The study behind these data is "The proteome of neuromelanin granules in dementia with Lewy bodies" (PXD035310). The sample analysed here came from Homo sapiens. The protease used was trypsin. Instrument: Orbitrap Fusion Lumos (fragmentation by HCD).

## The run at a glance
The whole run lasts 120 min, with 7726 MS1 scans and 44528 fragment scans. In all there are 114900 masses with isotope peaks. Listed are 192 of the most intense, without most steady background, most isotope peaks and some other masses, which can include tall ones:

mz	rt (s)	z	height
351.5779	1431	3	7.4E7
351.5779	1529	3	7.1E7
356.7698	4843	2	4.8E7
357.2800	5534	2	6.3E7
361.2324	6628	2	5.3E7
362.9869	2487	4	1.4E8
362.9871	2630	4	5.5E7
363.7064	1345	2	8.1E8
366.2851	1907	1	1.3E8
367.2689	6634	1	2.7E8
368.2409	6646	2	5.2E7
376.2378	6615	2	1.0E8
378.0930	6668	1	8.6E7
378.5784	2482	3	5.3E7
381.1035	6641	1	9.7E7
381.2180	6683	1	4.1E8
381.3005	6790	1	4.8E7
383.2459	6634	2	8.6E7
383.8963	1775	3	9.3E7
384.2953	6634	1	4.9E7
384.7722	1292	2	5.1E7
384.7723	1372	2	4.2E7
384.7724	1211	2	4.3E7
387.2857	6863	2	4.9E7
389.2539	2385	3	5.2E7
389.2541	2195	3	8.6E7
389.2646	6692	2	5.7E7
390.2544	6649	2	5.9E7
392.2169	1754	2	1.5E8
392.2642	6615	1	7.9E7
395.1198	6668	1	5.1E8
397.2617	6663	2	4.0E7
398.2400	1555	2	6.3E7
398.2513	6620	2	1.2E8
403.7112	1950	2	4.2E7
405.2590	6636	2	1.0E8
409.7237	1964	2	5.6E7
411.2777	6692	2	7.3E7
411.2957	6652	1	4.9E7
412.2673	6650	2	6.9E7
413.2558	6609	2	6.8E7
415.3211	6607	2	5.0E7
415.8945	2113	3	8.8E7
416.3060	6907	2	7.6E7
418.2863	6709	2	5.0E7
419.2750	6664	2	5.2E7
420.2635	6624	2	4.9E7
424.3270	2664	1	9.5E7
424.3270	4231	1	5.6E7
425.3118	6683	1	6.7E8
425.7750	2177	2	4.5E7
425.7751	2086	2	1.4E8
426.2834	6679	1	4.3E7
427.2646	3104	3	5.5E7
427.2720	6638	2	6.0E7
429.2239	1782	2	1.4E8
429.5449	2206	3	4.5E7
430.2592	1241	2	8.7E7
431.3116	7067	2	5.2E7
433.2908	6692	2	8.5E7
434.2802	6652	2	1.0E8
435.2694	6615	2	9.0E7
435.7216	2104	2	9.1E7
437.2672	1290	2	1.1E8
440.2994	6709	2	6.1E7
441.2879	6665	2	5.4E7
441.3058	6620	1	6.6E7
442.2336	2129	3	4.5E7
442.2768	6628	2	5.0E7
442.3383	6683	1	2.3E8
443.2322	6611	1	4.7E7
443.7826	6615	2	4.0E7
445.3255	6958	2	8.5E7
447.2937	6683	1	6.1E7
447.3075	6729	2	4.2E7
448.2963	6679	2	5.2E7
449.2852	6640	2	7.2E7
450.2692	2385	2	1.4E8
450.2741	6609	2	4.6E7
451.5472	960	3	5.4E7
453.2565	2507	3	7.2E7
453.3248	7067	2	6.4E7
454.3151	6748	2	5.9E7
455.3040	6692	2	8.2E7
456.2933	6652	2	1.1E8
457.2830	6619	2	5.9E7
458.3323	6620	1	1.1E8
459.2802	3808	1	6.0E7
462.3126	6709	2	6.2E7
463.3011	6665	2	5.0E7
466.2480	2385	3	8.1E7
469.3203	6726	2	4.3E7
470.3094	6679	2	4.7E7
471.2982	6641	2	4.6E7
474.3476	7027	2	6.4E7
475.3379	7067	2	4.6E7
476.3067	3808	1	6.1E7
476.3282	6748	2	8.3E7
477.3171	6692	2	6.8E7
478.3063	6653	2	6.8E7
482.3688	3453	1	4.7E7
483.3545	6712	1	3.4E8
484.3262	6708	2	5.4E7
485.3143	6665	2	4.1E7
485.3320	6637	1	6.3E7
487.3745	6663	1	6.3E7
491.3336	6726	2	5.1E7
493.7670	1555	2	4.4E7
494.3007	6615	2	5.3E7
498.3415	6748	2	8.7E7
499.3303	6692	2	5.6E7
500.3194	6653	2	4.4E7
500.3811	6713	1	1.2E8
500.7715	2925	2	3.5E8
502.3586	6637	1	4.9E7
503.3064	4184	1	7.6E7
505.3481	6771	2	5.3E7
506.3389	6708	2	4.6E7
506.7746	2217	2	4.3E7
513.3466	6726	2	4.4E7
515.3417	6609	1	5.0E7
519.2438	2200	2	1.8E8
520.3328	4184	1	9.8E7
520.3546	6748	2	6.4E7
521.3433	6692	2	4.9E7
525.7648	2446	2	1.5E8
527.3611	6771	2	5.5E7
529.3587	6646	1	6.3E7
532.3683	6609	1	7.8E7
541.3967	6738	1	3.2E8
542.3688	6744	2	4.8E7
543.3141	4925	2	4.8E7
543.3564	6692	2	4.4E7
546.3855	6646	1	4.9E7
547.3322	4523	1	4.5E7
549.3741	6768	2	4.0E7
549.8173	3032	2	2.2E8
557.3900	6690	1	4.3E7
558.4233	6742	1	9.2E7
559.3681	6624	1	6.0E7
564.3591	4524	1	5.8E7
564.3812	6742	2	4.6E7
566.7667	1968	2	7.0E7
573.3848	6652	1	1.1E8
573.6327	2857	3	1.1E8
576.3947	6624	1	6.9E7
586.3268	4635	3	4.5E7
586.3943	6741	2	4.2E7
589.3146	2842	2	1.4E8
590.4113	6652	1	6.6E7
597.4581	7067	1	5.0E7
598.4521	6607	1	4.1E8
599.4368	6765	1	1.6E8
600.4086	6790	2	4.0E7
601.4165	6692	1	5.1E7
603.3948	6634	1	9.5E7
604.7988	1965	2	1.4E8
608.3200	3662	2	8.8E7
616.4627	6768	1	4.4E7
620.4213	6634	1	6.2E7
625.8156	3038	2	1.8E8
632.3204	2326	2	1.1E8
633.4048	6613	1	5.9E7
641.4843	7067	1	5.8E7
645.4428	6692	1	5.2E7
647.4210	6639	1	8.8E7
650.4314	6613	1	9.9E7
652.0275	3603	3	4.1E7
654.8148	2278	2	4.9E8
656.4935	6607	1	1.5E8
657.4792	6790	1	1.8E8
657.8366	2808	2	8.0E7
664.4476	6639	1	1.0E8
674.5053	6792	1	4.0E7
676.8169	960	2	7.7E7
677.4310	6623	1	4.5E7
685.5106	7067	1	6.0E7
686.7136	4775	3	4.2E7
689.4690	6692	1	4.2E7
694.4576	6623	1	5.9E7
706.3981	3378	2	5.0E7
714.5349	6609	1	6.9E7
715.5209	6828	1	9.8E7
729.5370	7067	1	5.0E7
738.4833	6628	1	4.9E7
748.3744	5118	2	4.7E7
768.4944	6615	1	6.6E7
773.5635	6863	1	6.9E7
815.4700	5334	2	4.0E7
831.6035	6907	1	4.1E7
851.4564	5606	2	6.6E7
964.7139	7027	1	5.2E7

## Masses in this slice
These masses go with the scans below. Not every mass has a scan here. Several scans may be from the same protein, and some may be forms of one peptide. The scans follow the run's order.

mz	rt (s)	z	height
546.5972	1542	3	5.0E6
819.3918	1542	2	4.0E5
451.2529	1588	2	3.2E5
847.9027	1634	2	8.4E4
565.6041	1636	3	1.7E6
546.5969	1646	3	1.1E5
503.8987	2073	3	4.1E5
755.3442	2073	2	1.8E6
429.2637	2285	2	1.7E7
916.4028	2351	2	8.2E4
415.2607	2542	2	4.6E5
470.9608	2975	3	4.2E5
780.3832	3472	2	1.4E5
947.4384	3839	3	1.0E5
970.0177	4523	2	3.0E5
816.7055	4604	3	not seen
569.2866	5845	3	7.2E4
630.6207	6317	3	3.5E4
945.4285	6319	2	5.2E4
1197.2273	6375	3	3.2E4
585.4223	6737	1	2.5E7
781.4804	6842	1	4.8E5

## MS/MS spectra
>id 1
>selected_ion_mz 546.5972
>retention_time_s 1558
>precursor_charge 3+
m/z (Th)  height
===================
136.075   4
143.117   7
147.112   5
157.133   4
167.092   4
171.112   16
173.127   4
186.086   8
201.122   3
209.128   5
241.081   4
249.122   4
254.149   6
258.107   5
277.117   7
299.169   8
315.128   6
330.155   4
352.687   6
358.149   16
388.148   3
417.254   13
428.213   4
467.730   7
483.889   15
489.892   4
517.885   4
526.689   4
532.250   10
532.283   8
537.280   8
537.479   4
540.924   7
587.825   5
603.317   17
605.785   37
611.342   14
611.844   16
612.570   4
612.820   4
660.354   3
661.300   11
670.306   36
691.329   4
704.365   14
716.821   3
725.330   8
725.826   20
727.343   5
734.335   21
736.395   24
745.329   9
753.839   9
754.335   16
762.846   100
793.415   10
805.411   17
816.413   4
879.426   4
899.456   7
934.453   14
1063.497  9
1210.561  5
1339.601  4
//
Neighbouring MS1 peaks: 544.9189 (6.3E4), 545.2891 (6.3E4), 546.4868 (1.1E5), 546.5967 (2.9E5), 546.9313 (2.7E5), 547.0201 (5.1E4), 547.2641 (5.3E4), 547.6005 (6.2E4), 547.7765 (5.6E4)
Marked peaks:
- a_2, 143.117
- y_1, 147.112
- b_2, 171.112
- int. GQ, 186.086
- y_3++, 209.128
- int. EF-CO, 249.122
- int. QE, 258.107
- int. EF, 277.117
- b_3, 299.169
- int. GQE, 315.128
- y_6++, 352.687
- y_3, 417.254
- b_4, 428.213
- y_8++, 467.730
- y_12+++, 489.892
- y_9++, 532.250
- y_4, 532.283
- y_5, 603.317
- y_10++, 605.785
- y_11-H2O++, 661.300
- y_11++, 670.306
- y_6, 704.365
- y_12-H2O++, 725.330
- y_12-NH3++, 725.826
- y_12++, 734.335
- y_13-H2O++, 753.839
- y_13-NH3++, 754.335
- y_13++, 762.846
- y_7, 805.411
- y_8, 934.453
- y_9, 1063.497
- y_10, 1210.561
- y_11, 1339.601
Leading candidate: LGQEFEETTADNRK [99%]
Source protein: Myelin P2 protein (PMP2, P02689)

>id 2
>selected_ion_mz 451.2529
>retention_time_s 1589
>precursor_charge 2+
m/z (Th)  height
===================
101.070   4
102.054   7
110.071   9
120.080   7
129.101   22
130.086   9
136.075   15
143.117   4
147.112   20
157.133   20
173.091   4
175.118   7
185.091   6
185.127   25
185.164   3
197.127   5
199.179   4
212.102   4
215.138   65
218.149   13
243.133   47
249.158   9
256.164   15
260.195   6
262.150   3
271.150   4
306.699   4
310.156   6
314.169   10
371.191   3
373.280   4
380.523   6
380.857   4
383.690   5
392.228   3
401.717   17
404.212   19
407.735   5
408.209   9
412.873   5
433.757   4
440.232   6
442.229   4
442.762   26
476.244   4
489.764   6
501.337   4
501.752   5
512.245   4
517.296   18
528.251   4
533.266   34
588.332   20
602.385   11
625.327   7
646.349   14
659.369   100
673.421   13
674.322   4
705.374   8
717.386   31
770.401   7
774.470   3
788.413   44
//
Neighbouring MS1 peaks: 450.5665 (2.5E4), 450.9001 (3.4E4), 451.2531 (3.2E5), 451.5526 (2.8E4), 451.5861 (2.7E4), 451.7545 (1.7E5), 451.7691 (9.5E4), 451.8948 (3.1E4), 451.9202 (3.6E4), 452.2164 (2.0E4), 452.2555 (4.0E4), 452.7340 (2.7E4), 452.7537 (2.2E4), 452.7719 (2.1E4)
Marked peaks:
- imm. E, 102.054
- y_1-H2O, 129.101
- y_1-NH3, 130.086
- y_1, 147.112
- int. AL-CO, 157.133
- int. AL, 185.127
- a_2, 215.138
- y_2, 218.149
- b_2, 243.133
- int. AAL, 256.164
- b_3, 314.169
- int. ALGE, 371.191
- y_4, 404.212
- y_5, 517.296
- y_6, 588.332
- y_7, 659.369
- y_8-H2O, 770.401
- y_8, 788.413
Leading candidate: LEAALGEAK [90%]

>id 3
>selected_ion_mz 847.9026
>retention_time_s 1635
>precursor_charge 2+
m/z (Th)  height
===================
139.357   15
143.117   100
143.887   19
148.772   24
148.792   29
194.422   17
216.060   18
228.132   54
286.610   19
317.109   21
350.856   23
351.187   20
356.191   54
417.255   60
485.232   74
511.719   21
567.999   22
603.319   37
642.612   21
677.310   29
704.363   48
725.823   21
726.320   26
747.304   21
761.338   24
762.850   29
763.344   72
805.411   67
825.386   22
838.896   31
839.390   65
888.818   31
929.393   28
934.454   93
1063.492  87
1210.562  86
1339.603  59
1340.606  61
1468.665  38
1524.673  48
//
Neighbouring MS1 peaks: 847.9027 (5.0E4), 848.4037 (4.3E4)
Relative to scan 1, this peptide measures about 57.02 Da heavier. Shared peaks include scan 1's y_5, y_6, y_7, y_8, y_9, y_10, y_11 and y_13++. Moved by the same mass: that scan's b_2 to 228.132, b_3 to 356.191, b_4 to 485.232.
Marked peaks:
- a_1, 143.117
- b_2, 228.132
- b_3, 356.191
- y_3, 417.255
- b_4, 485.232
- y_5, 603.319
- y_6, 704.363
- y_12-NH3++, 725.823
- y_12-NH3++ isotope, 726.320
- b_6, 761.338
- y_13++, 762.850
- y_7, 805.411
- precursor-H2O++, 838.896
- precursor-NH3++, 839.390
- y_8, 934.454
- y_9, 1063.492
- y_10, 1210.562
- y_11, 1339.603
- y_11 isotope, 1340.606
- y_13, 1524.673
Leading candidate: (cam)-LGQEFEETTADNRK [90%]
Source protein: Myelin P2 protein (PMP2, P02689)

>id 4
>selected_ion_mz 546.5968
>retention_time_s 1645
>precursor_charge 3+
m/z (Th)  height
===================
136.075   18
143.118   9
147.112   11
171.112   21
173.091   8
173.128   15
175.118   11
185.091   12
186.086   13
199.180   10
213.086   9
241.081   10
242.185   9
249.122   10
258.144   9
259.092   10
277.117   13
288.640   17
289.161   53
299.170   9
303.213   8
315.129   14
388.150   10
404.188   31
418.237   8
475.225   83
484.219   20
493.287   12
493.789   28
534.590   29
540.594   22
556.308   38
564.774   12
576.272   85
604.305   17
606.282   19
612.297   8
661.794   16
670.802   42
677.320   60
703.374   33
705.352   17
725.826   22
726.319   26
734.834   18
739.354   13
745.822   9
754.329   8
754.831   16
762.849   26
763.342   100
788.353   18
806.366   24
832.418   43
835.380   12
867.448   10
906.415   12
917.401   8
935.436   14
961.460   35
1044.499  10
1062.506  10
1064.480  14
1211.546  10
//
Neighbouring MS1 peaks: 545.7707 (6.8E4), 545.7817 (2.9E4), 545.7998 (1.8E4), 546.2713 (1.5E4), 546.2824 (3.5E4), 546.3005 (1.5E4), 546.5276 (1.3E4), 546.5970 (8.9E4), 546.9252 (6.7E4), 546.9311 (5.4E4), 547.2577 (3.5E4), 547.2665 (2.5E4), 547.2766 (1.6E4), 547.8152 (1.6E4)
Marked peaks:
- int. LG-CO, 143.118
- int. LG, 171.112
- int. TA, 173.091
- y_1, 175.118
- int. GQ, 186.086
- int. EE-H2O, 241.081
- b_2, 242.185
- int. EF-CO, 249.122
- int. EE, 259.092
- int. EF, 277.117
- y_5++, 288.640
- y_2, 289.161
- int. LGQ, 299.170
- int. GQE, 315.129
- y_3, 404.188
- y_4, 475.225
- precursor-H2O+++, 540.594
- b_5, 556.308
- y_5, 576.272
- y_6, 677.320
- b_6, 703.374
- y_7-H2O, 788.353
- y_7, 806.366
- b_7, 832.418
- y_8-H2O, 917.401
- b_8, 961.460
- b_9-H2O, 1044.499
- b_9, 1062.506
Leading candidate: KLGQEFEETTADNR [99%]
Source protein: Myelin P2 protein (PMP2, P02689)

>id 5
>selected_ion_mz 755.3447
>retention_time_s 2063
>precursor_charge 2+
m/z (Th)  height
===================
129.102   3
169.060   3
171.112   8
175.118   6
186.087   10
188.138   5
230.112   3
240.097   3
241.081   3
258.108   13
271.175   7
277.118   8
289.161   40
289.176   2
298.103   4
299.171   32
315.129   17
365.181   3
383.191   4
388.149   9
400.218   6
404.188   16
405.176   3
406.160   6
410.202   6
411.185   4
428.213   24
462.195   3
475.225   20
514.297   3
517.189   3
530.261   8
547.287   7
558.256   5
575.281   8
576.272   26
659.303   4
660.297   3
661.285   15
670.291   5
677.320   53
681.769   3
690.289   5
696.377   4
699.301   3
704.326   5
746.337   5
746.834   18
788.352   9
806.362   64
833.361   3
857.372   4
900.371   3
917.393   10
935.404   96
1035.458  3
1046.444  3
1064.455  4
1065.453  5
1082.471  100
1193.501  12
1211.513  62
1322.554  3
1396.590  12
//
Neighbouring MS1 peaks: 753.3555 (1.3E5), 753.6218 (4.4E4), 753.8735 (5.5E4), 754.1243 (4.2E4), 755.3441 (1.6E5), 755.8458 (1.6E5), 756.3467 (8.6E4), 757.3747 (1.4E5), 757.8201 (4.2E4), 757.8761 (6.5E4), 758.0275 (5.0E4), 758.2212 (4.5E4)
Against scan 4, this peptide measures about 128.09 Da lighter. Recurring here: that scan's y_1, y_2, y_3, y_4, y_5, y_6 and y_7. Shifted by that mass: scan 4's b_5 to 428.213 (b_4 here), b_6 to 575.281 (b_5 here), b_7 to 704.326 (b_6 here), b_8 to 833.361 (b_7 here).
Marked peaks:
- b_2, 171.112
- y_1, 175.118
- int. GQ, 186.087
- int. QE-CO, 230.112
- int. QE-H2O, 240.097
- int. QE, 258.108
- a_3, 271.175
- int. EF, 277.118
- y_2, 289.161
- b_3, 299.171
- int. GQE, 315.129
- int. EFE-H2O, 388.149
- a_4, 400.218
- y_3, 404.188
- int. QEF, 405.176
- int. EFE, 406.160
- b_4-H2O, 410.202
- b_4-NH3, 411.185
- b_4, 428.213
- int. GQEF, 462.195
- y_4, 475.225
- a_5, 547.287
- b_5-NH3, 558.256
- b_5, 575.281
- y_5, 576.272
- y_6-H2O, 659.303
- y_6-NH3, 660.297
- y_11-H2O++, 661.285
- y_11++, 670.291
- y_6, 677.320
- y_12-NH3++, 690.289
- b_6, 704.326
- precursor-H2O++, 746.337
- precursor-NH3++, 746.834
- y_7-H2O, 788.352
- y_7, 806.362
- b_7, 833.361
- b_8-NH3, 917.393
- y_8, 935.404
- b_9, 1035.458
- y_9-H2O, 1064.455
- y_9-NH3, 1065.453
- y_9, 1082.471
- y_10-H2O, 1193.501
- y_10, 1211.513
- y_11-NH3, 1322.554
- y_12, 1396.590
Leading candidate: LGQEFEETTADNR [99%]
Source protein: Myelin P2 protein (PMP2, P02689)

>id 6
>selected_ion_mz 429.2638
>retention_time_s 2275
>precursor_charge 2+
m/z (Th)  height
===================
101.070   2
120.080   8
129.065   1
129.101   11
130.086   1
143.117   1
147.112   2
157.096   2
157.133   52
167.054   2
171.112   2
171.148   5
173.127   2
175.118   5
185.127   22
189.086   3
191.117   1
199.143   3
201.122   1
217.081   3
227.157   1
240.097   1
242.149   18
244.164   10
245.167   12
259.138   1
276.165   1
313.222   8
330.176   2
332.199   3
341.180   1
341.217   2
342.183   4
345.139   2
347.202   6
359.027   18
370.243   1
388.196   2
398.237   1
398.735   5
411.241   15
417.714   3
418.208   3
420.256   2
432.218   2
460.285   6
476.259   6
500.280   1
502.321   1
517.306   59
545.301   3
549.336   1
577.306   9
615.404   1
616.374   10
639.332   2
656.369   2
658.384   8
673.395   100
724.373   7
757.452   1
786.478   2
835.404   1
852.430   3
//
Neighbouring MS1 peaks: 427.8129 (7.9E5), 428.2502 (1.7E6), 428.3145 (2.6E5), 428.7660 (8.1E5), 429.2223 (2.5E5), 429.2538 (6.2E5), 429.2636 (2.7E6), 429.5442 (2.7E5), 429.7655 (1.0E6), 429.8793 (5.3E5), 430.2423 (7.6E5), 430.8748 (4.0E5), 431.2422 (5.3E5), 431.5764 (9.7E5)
Marked peaks:
- int. GV-CO, 129.101
- int. LG-CO, 143.117
- int. GV, 157.096
- a_2, 157.133
- int. LG, 171.112
- y_1, 175.118
- b_2, 185.127
- b_3, 242.149
- y_2-NH3, 259.138
- y_2, 276.165
- a_4, 313.222
- y_3-NH3, 330.176
- b_4, 341.217
- y_3, 347.202
- a_5, 370.243
- b_5, 398.237
- precursor-H2O++, 420.256
- y_4, 460.285
- y_5-NH3, 500.280
- y_5, 517.306
- y_6, 616.374
- y_7-NH3, 656.369
- y_7, 673.395
- y_8, 786.478
Leading candidate: ALGVGLATR [99%]
Source protein: Myelin P2 protein (PMP2, P02689)

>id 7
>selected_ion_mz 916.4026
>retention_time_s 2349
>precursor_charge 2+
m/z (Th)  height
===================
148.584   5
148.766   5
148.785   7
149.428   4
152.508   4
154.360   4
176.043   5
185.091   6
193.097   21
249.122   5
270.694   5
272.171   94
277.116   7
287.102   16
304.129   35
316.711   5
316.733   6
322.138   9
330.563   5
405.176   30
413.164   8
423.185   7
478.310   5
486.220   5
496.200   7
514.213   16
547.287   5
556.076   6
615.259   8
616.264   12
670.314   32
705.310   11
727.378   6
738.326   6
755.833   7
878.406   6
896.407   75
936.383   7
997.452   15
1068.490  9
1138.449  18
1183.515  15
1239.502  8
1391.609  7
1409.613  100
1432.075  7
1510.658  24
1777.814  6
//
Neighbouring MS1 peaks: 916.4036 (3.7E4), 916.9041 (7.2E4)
Marked peaks:
- a_1, 193.097
- y_2, 272.171
- b_2-H2O, 304.129
- b_2, 322.138
- b_3-H2O, 405.176
- int. PEDA, 413.164
- b_3, 423.185
- int. PGEDP, 496.200
- int. PEDAT, 514.213
- y_6, 670.314
- y_13++, 705.310
- y_14++, 755.833
- y_8, 896.407
- b_8, 936.383
- y_9, 997.452
- y_10, 1068.490
- y_11, 1183.515
- y_13-H2O, 1391.609
- y_13, 1409.613
- y_14, 1510.658
Leading candidate: (cam)-YTTPEDATPEPGEDPR [70%]
Source protein: Guanine nucleotide-binding protein G(s) subunit alpha isoforms short (GNAS, P63092), if the peptide is right

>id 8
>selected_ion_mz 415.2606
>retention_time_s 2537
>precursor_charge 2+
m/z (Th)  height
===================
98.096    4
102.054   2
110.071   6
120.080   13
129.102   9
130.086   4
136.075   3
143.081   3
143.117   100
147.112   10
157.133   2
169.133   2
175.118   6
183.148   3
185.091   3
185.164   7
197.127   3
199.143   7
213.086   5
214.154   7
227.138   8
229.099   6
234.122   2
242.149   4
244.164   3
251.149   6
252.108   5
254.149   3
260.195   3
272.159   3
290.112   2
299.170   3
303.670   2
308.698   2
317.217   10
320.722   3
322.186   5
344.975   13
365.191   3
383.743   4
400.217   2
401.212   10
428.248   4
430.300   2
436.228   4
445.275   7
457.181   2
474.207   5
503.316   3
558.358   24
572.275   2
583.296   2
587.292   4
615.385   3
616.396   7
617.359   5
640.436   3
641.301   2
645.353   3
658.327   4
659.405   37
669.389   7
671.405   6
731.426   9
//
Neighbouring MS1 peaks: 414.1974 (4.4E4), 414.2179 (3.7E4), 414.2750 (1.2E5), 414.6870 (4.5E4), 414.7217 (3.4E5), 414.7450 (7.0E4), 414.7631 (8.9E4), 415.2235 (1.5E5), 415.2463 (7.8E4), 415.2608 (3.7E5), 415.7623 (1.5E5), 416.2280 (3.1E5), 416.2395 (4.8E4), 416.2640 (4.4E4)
Marked peaks:
- y_1-H2O, 129.102
- y_1-NH3, 130.086
- a_2, 143.117
- y_1, 147.112
- int. QI-CO, 214.154
- int. QI, 242.149
- a_3, 244.164
- b_3-H2O, 254.149
- b_3, 272.159
- y_3, 317.217
- b_4, 400.217
- y_4, 430.300
- y_5, 558.358
- y_6, 659.405
Leading candidate: GITQILGK [95%]
Source protein: Uncharacterized protein C18orf63 (C18orf63, Q68DL7)

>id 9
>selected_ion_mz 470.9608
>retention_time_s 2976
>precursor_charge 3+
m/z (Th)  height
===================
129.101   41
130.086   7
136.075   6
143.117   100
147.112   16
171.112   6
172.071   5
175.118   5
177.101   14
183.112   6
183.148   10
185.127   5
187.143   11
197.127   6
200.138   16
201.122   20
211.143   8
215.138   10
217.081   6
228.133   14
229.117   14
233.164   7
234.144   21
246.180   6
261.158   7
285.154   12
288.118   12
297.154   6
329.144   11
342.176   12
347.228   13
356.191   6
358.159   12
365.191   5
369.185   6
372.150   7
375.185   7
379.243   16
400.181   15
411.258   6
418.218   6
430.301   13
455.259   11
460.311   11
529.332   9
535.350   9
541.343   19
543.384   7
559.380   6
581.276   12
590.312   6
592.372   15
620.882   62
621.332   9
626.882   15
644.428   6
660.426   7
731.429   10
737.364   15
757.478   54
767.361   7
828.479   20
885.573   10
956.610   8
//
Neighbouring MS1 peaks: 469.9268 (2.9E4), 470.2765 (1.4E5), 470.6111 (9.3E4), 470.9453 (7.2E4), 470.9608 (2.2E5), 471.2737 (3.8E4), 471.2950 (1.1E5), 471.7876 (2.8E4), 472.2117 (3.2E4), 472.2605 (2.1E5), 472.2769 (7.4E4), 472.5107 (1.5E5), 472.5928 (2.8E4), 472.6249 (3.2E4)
Marked peaks:
- y_1-H2O, 129.101
- y_1-NH3, 130.086
- a_1, 143.117
- y_1, 147.112
- b_1, 171.112
- int. GN, 172.071
- int. TV-H2O, 183.112
- int. LA, 185.127
- a_2, 200.138
- int. TV, 201.122
- b_2, 228.133
- y_2, 234.144
- int. GNL, 285.154
- b_3, 342.176
- y_3, 347.228
- int. GNLA, 356.191
- y_7++, 379.243
- int. PTVI, 411.258
- b_4, 455.259
- y_4, 460.311
- y_10++, 535.350
- y_5, 559.380
- y_11++, 592.372
- y_12++, 620.882
- y_6, 660.426
- y_7, 757.478
- y_8, 885.573
- y_9, 956.610
Leading candidate: (cam)-LGNLAKPTVIISK [90%]
Source protein: Myelin P2 protein (PMP2, P02689)

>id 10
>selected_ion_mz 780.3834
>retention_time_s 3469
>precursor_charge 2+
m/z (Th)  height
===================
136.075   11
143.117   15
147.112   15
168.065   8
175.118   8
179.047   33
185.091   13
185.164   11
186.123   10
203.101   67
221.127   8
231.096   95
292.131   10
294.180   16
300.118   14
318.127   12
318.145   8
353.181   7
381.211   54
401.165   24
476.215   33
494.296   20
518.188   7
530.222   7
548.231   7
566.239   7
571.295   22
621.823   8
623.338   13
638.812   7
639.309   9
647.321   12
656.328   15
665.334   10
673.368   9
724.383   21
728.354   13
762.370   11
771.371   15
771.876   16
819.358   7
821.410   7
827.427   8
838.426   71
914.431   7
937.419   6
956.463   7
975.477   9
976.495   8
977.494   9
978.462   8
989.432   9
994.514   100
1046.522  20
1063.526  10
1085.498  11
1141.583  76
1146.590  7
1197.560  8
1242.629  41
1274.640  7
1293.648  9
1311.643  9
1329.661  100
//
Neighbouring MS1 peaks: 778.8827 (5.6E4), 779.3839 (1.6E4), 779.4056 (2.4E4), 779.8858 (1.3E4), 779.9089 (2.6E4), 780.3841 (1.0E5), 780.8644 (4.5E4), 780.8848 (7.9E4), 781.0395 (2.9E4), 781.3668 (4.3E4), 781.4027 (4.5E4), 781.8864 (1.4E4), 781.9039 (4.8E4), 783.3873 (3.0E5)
Marked peaks:
- y_1, 147.112
- a_2, 203.101
- b_2, 231.096
- y_2, 294.180
- b_3-H2O, 300.118
- b_3, 318.127
- y_3, 381.211
- b_4-H2O, 401.165
- y_4, 494.296
- b_5-H2O, 548.231
- b_5, 566.239
- y_9++, 571.295
- y_10++, 621.823
- y_5, 623.338
- y_11-H2O++, 656.328
- y_11++, 665.334
- y_6, 724.383
- precursor-H2O++, 771.371
- precursor-H2O++ isotope, 771.876
- y_7, 838.426
- b_8, 937.419
- y_8-H2O, 976.495
- y_8-NH3, 977.494
- y_8, 994.514
- y_9, 1141.583
- y_10, 1242.629
- y_11-H2O, 1311.643
- y_11, 1329.661
Leading candidate: TESTFK(fo)NTEISFK [90%]
Source protein: Myelin P2 protein (PMP2, P02689)

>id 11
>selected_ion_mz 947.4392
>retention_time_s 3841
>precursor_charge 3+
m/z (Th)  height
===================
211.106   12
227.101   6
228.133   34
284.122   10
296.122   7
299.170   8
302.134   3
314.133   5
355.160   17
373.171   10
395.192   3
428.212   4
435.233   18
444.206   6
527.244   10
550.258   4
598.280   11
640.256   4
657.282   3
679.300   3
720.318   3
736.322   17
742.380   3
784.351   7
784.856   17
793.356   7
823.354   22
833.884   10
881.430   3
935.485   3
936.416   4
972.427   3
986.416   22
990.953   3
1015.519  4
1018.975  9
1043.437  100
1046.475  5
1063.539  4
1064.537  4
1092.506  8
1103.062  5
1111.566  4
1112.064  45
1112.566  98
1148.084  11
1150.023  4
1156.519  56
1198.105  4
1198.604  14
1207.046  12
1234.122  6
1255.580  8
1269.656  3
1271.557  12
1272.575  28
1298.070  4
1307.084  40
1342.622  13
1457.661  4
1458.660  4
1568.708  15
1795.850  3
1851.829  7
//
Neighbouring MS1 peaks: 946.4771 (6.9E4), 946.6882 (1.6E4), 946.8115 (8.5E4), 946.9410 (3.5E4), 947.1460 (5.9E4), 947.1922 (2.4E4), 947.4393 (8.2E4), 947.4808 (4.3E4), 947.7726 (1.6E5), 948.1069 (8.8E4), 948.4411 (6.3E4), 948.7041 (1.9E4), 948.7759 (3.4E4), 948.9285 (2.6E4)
Marked peaks:
- b_2-NH3, 211.106
- int. PE, 227.101
- b_2, 228.133
- int. GPE, 284.122
- int. PES-H2O, 296.122
- b_3, 299.170
- int. PES, 314.133
- b_4, 428.212
- y_3, 435.233
- y_4, 550.258
- b_6-NH3, 640.256
- b_6, 657.282
- y_5, 679.300
- y_6, 736.322
- b_15-H2O++, 784.351
- y_14++, 784.856
- b_15++, 793.356
- y_7, 823.354
- b_16-H2O++, 833.884
- y_8, 986.416
- y_19++, 1018.975
- y_9, 1043.437
- b_10, 1046.475
- y_20++, 1092.506
- y_21++, 1150.023
- y_10, 1156.519
- y_22++, 1207.046
- y_11, 1255.580
- y_23++, 1271.557
- b_12, 1272.575
- y_24-H2O++, 1298.070
- y_24++, 1307.084
- y_12, 1342.622
- y_14, 1568.708
- y_17, 1851.829
Leading candidate: VQAENDFGKGPEPESVIGYSGEDYPR [99%]
Source protein: Neurofascin (NFASC, O94856)

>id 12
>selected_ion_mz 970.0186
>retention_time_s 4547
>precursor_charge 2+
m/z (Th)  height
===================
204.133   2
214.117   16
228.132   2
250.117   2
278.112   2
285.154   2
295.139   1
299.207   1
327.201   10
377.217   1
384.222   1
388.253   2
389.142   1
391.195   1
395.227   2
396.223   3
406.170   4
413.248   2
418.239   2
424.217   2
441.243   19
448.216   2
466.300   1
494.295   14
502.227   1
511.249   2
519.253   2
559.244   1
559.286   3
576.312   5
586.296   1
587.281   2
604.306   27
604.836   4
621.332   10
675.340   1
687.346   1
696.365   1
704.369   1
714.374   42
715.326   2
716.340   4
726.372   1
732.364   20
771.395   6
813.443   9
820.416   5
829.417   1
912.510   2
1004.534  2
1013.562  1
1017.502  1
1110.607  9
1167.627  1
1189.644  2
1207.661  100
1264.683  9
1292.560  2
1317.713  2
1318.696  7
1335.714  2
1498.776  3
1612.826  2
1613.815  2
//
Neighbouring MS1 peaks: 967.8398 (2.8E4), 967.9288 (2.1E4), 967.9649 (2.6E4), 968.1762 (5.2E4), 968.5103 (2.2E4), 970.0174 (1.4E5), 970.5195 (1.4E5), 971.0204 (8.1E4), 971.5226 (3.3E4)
Marked peaks:
- y_4, 448.216
- int. LC(cam)DL, 502.227
- y_5-H2O, 586.296
- y_5-NH3, 587.281
- y_5, 604.306
- y_6-H2O, 714.374
- y_6, 732.364
- b_10-H2O, 1189.644
- b_10, 1207.661
- b_11-H2O, 1317.713
- b_11-NH3, 1318.696
- b_11, 1335.714
Leading candidate: VRLC(cam)DLLSHLQRSGER [60%]
Source protein: Caspase recruitment domain-containing protein 19 (CARD19, Q96LW7), if the peptide is right

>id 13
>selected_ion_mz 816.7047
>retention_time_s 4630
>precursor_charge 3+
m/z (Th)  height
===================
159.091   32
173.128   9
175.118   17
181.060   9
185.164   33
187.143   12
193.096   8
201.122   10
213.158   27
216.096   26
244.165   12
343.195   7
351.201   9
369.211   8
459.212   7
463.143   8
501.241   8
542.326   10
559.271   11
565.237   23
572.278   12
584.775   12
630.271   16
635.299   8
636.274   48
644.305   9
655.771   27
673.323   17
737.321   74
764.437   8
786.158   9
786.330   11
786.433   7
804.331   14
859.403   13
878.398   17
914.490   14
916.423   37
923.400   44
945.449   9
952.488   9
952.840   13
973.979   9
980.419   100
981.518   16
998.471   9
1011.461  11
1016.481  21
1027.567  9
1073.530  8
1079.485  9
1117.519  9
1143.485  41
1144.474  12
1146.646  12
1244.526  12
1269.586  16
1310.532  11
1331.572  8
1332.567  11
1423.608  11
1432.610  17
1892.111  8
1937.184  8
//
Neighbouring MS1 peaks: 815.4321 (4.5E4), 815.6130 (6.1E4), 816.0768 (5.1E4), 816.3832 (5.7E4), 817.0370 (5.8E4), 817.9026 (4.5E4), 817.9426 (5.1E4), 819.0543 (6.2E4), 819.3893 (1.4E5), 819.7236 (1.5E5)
Marked peaks:
- imm. W, 159.091
- int. VT-CO, 173.128
- y_1, 175.118
- a_2, 185.164
- int. VT, 201.122
- b_2, 213.158
- b_4-H2O, 369.211
- y_4-CH4SO, 501.241
- y_4, 565.237
- y_5-CH4SO, 572.278
- int. PC(cam)C(cam)IV, 630.271
- y_5, 636.274
- b_6, 644.305
- y_6-CH4SO, 673.323
- y_6, 737.321
- b_7-H2O, 786.330
- b_7, 804.331
- y_7-CH4SO, 859.403
- y_8-CH4SO, 916.423
- y_7, 923.400
- y_8, 980.419
- b_9-H2O, 998.471
- b_9, 1016.481
- y_9-CH4SO, 1079.485
- y_9, 1143.485
- y_10, 1244.526
- y_11, 1331.572
- y_11 isotope, 1332.567
- y_12, 1432.610
Leading candidate: LVSSPC(cam)C(cam)IVTSTYGWTANM(ox)ER [99%]
Source protein: Heat shock protein HSP 90-beta (HSP90AB1, P08238)

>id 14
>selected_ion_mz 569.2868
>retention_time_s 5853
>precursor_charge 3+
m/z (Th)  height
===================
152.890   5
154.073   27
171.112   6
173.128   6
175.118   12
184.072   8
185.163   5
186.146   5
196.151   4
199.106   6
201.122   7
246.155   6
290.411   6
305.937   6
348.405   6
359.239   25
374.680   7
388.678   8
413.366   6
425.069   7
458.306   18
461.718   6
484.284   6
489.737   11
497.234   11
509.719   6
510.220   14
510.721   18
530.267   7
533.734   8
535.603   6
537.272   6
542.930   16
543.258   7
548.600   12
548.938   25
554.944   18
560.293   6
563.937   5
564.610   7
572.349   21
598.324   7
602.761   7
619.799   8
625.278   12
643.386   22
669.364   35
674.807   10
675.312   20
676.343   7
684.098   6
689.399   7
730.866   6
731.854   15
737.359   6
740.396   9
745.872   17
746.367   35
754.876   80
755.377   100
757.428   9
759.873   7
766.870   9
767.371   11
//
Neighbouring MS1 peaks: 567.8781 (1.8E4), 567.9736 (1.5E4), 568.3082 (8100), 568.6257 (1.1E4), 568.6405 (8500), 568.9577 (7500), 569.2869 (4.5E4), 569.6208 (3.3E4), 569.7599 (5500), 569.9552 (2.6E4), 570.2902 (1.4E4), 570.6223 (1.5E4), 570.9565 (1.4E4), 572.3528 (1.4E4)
Marked peaks: -
Leading candidate: unassigned

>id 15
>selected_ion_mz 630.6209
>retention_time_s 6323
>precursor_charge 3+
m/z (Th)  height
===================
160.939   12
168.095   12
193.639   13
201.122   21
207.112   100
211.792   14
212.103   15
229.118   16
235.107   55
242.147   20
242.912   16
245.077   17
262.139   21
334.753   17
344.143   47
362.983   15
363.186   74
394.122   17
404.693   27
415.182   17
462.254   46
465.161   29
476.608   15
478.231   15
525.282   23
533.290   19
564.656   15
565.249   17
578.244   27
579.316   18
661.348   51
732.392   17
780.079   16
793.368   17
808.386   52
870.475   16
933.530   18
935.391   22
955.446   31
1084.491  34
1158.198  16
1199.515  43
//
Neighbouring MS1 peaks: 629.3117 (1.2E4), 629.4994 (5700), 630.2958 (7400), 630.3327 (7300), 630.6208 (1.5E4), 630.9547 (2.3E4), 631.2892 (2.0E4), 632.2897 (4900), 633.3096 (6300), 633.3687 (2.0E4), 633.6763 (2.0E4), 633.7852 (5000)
Marked peaks:
- int. VT, 201.122
- a_2, 207.112
- int. DL, 229.118
- b_2, 235.107
- int. DE, 245.077
- y_2, 262.139
- int. DDL, 344.143
- y_3, 363.186
- int. YDD, 394.122
- y_7++, 404.693
- y_4, 462.254
- b_4, 465.161
- y_8++, 478.231
- y_5, 533.290
- b_5, 578.244
- y_6, 661.348
- y_7, 808.386
- b_8, 935.391
- y_8, 955.446
- y_9, 1084.491
- y_10, 1199.515
Leading candidate: AYDDLLDEFM(ox)QAVTDK [99%]
Source protein: NADP-dependent malic enzyme, mitochondrial (ME3, Q16798)

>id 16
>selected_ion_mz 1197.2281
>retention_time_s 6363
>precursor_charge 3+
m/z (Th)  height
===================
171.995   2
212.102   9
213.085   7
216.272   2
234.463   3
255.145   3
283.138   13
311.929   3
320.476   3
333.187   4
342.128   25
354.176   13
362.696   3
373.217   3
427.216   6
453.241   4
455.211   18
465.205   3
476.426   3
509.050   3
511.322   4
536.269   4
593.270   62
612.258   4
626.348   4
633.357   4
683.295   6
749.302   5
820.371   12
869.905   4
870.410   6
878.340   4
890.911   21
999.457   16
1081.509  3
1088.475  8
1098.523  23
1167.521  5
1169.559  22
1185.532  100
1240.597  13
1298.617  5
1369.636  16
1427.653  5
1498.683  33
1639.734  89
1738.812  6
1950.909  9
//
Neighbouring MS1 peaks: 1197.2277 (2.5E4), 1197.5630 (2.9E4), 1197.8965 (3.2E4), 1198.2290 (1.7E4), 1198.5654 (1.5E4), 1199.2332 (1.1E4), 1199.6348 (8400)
Marked peaks:
- int. PN, 212.102
- int. PD, 213.085
- int. PNA, 283.138
- y_3, 333.187
- int. PDE, 342.128
- int. PNAA, 354.176
- int. PNAAV, 453.241
- int. PDEI, 455.211
- b_5, 511.322
- y_11++, 593.270
- b_6, 626.348
- y_7, 749.302
- y_15++, 820.371
- y_16++, 869.905
- b_8, 870.410
- y_8, 878.340
- b_9, 999.457
- y_10, 1088.475
- b_10, 1098.523
- y_11-H2O, 1167.521
- b_11, 1169.559
- y_11, 1185.532
- b_12, 1240.597
- y_12, 1298.617
- b_13, 1369.636
- y_13, 1427.653
- b_14, 1498.683
- y_15, 1639.734
- y_16, 1738.812
- b_19, 1950.909
Leading candidate: (cam)-LGLGIDEDEVAAEEPNAAVPDEIPPLEGDEDASR [65%]
Source protein: Heat shock protein HSP 90-beta (HSP90AB1, P08238), if the peptide is right

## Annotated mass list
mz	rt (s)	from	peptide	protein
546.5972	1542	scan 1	LGQEFEETTADNRK	PMP2
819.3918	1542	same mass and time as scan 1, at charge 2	LGQEFEETTADNRK	PMP2
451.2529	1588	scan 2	LEAALGEAK	-
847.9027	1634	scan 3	(cam)-LGQEFEETTADNRK	PMP2
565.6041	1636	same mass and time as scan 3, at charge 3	(cam)-LGQEFEETTADNRK	PMP2
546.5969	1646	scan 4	KLGQEFEETTADNR	PMP2
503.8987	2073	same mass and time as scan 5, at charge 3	LGQEFEETTADNR	PMP2
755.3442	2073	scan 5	LGQEFEETTADNR	PMP2
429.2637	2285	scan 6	ALGVGLATR	PMP2
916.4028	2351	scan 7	(cam)-YTTPEDATPEPGEDPR (uncertain)	GNAS, if the peptide is right
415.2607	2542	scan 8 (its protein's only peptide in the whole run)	GITQILGK	C18orf63 (rests on one peptide)
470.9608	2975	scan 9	(cam)-LGNLAKPTVIISK	PMP2
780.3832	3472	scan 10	TESTFK(fo)NTEISFK	PMP2
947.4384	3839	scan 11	VQAENDFGKGPEPESVIGYSGEDYPR	NFASC
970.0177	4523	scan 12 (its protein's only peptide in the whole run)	VRLC(cam)DLLSHLQRSGER (uncertain)	CARD19, if the peptide is right (rests on one peptide)
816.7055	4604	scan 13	LVSSPC(cam)C(cam)IVTSTYGWTANM(ox)ER	HSP90AB1
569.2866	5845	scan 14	unknown	-
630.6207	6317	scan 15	AYDDLLDEFM(ox)QAVTDK	ME3
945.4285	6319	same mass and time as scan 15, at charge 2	AYDDLLDEFM(ox)QAVTDK	ME3
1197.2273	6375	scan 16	(cam)-LGLGIDEDEVAAEEPNAAVPDEIPPLEGDEDASR (uncertain)	HSP90AB1, if the peptide is right
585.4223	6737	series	likely an ethoxylated polymer, in a series 44.026 Da apart in neutral mass	-
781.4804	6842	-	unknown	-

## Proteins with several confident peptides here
- Scans 1, 3, 4, 5, 6, 9 and 10: 6 peptides of Myelin P2 protein (PMP2, P02689). These scans cover residues 23-31, 33-45 and 54-80 of its 132 residues.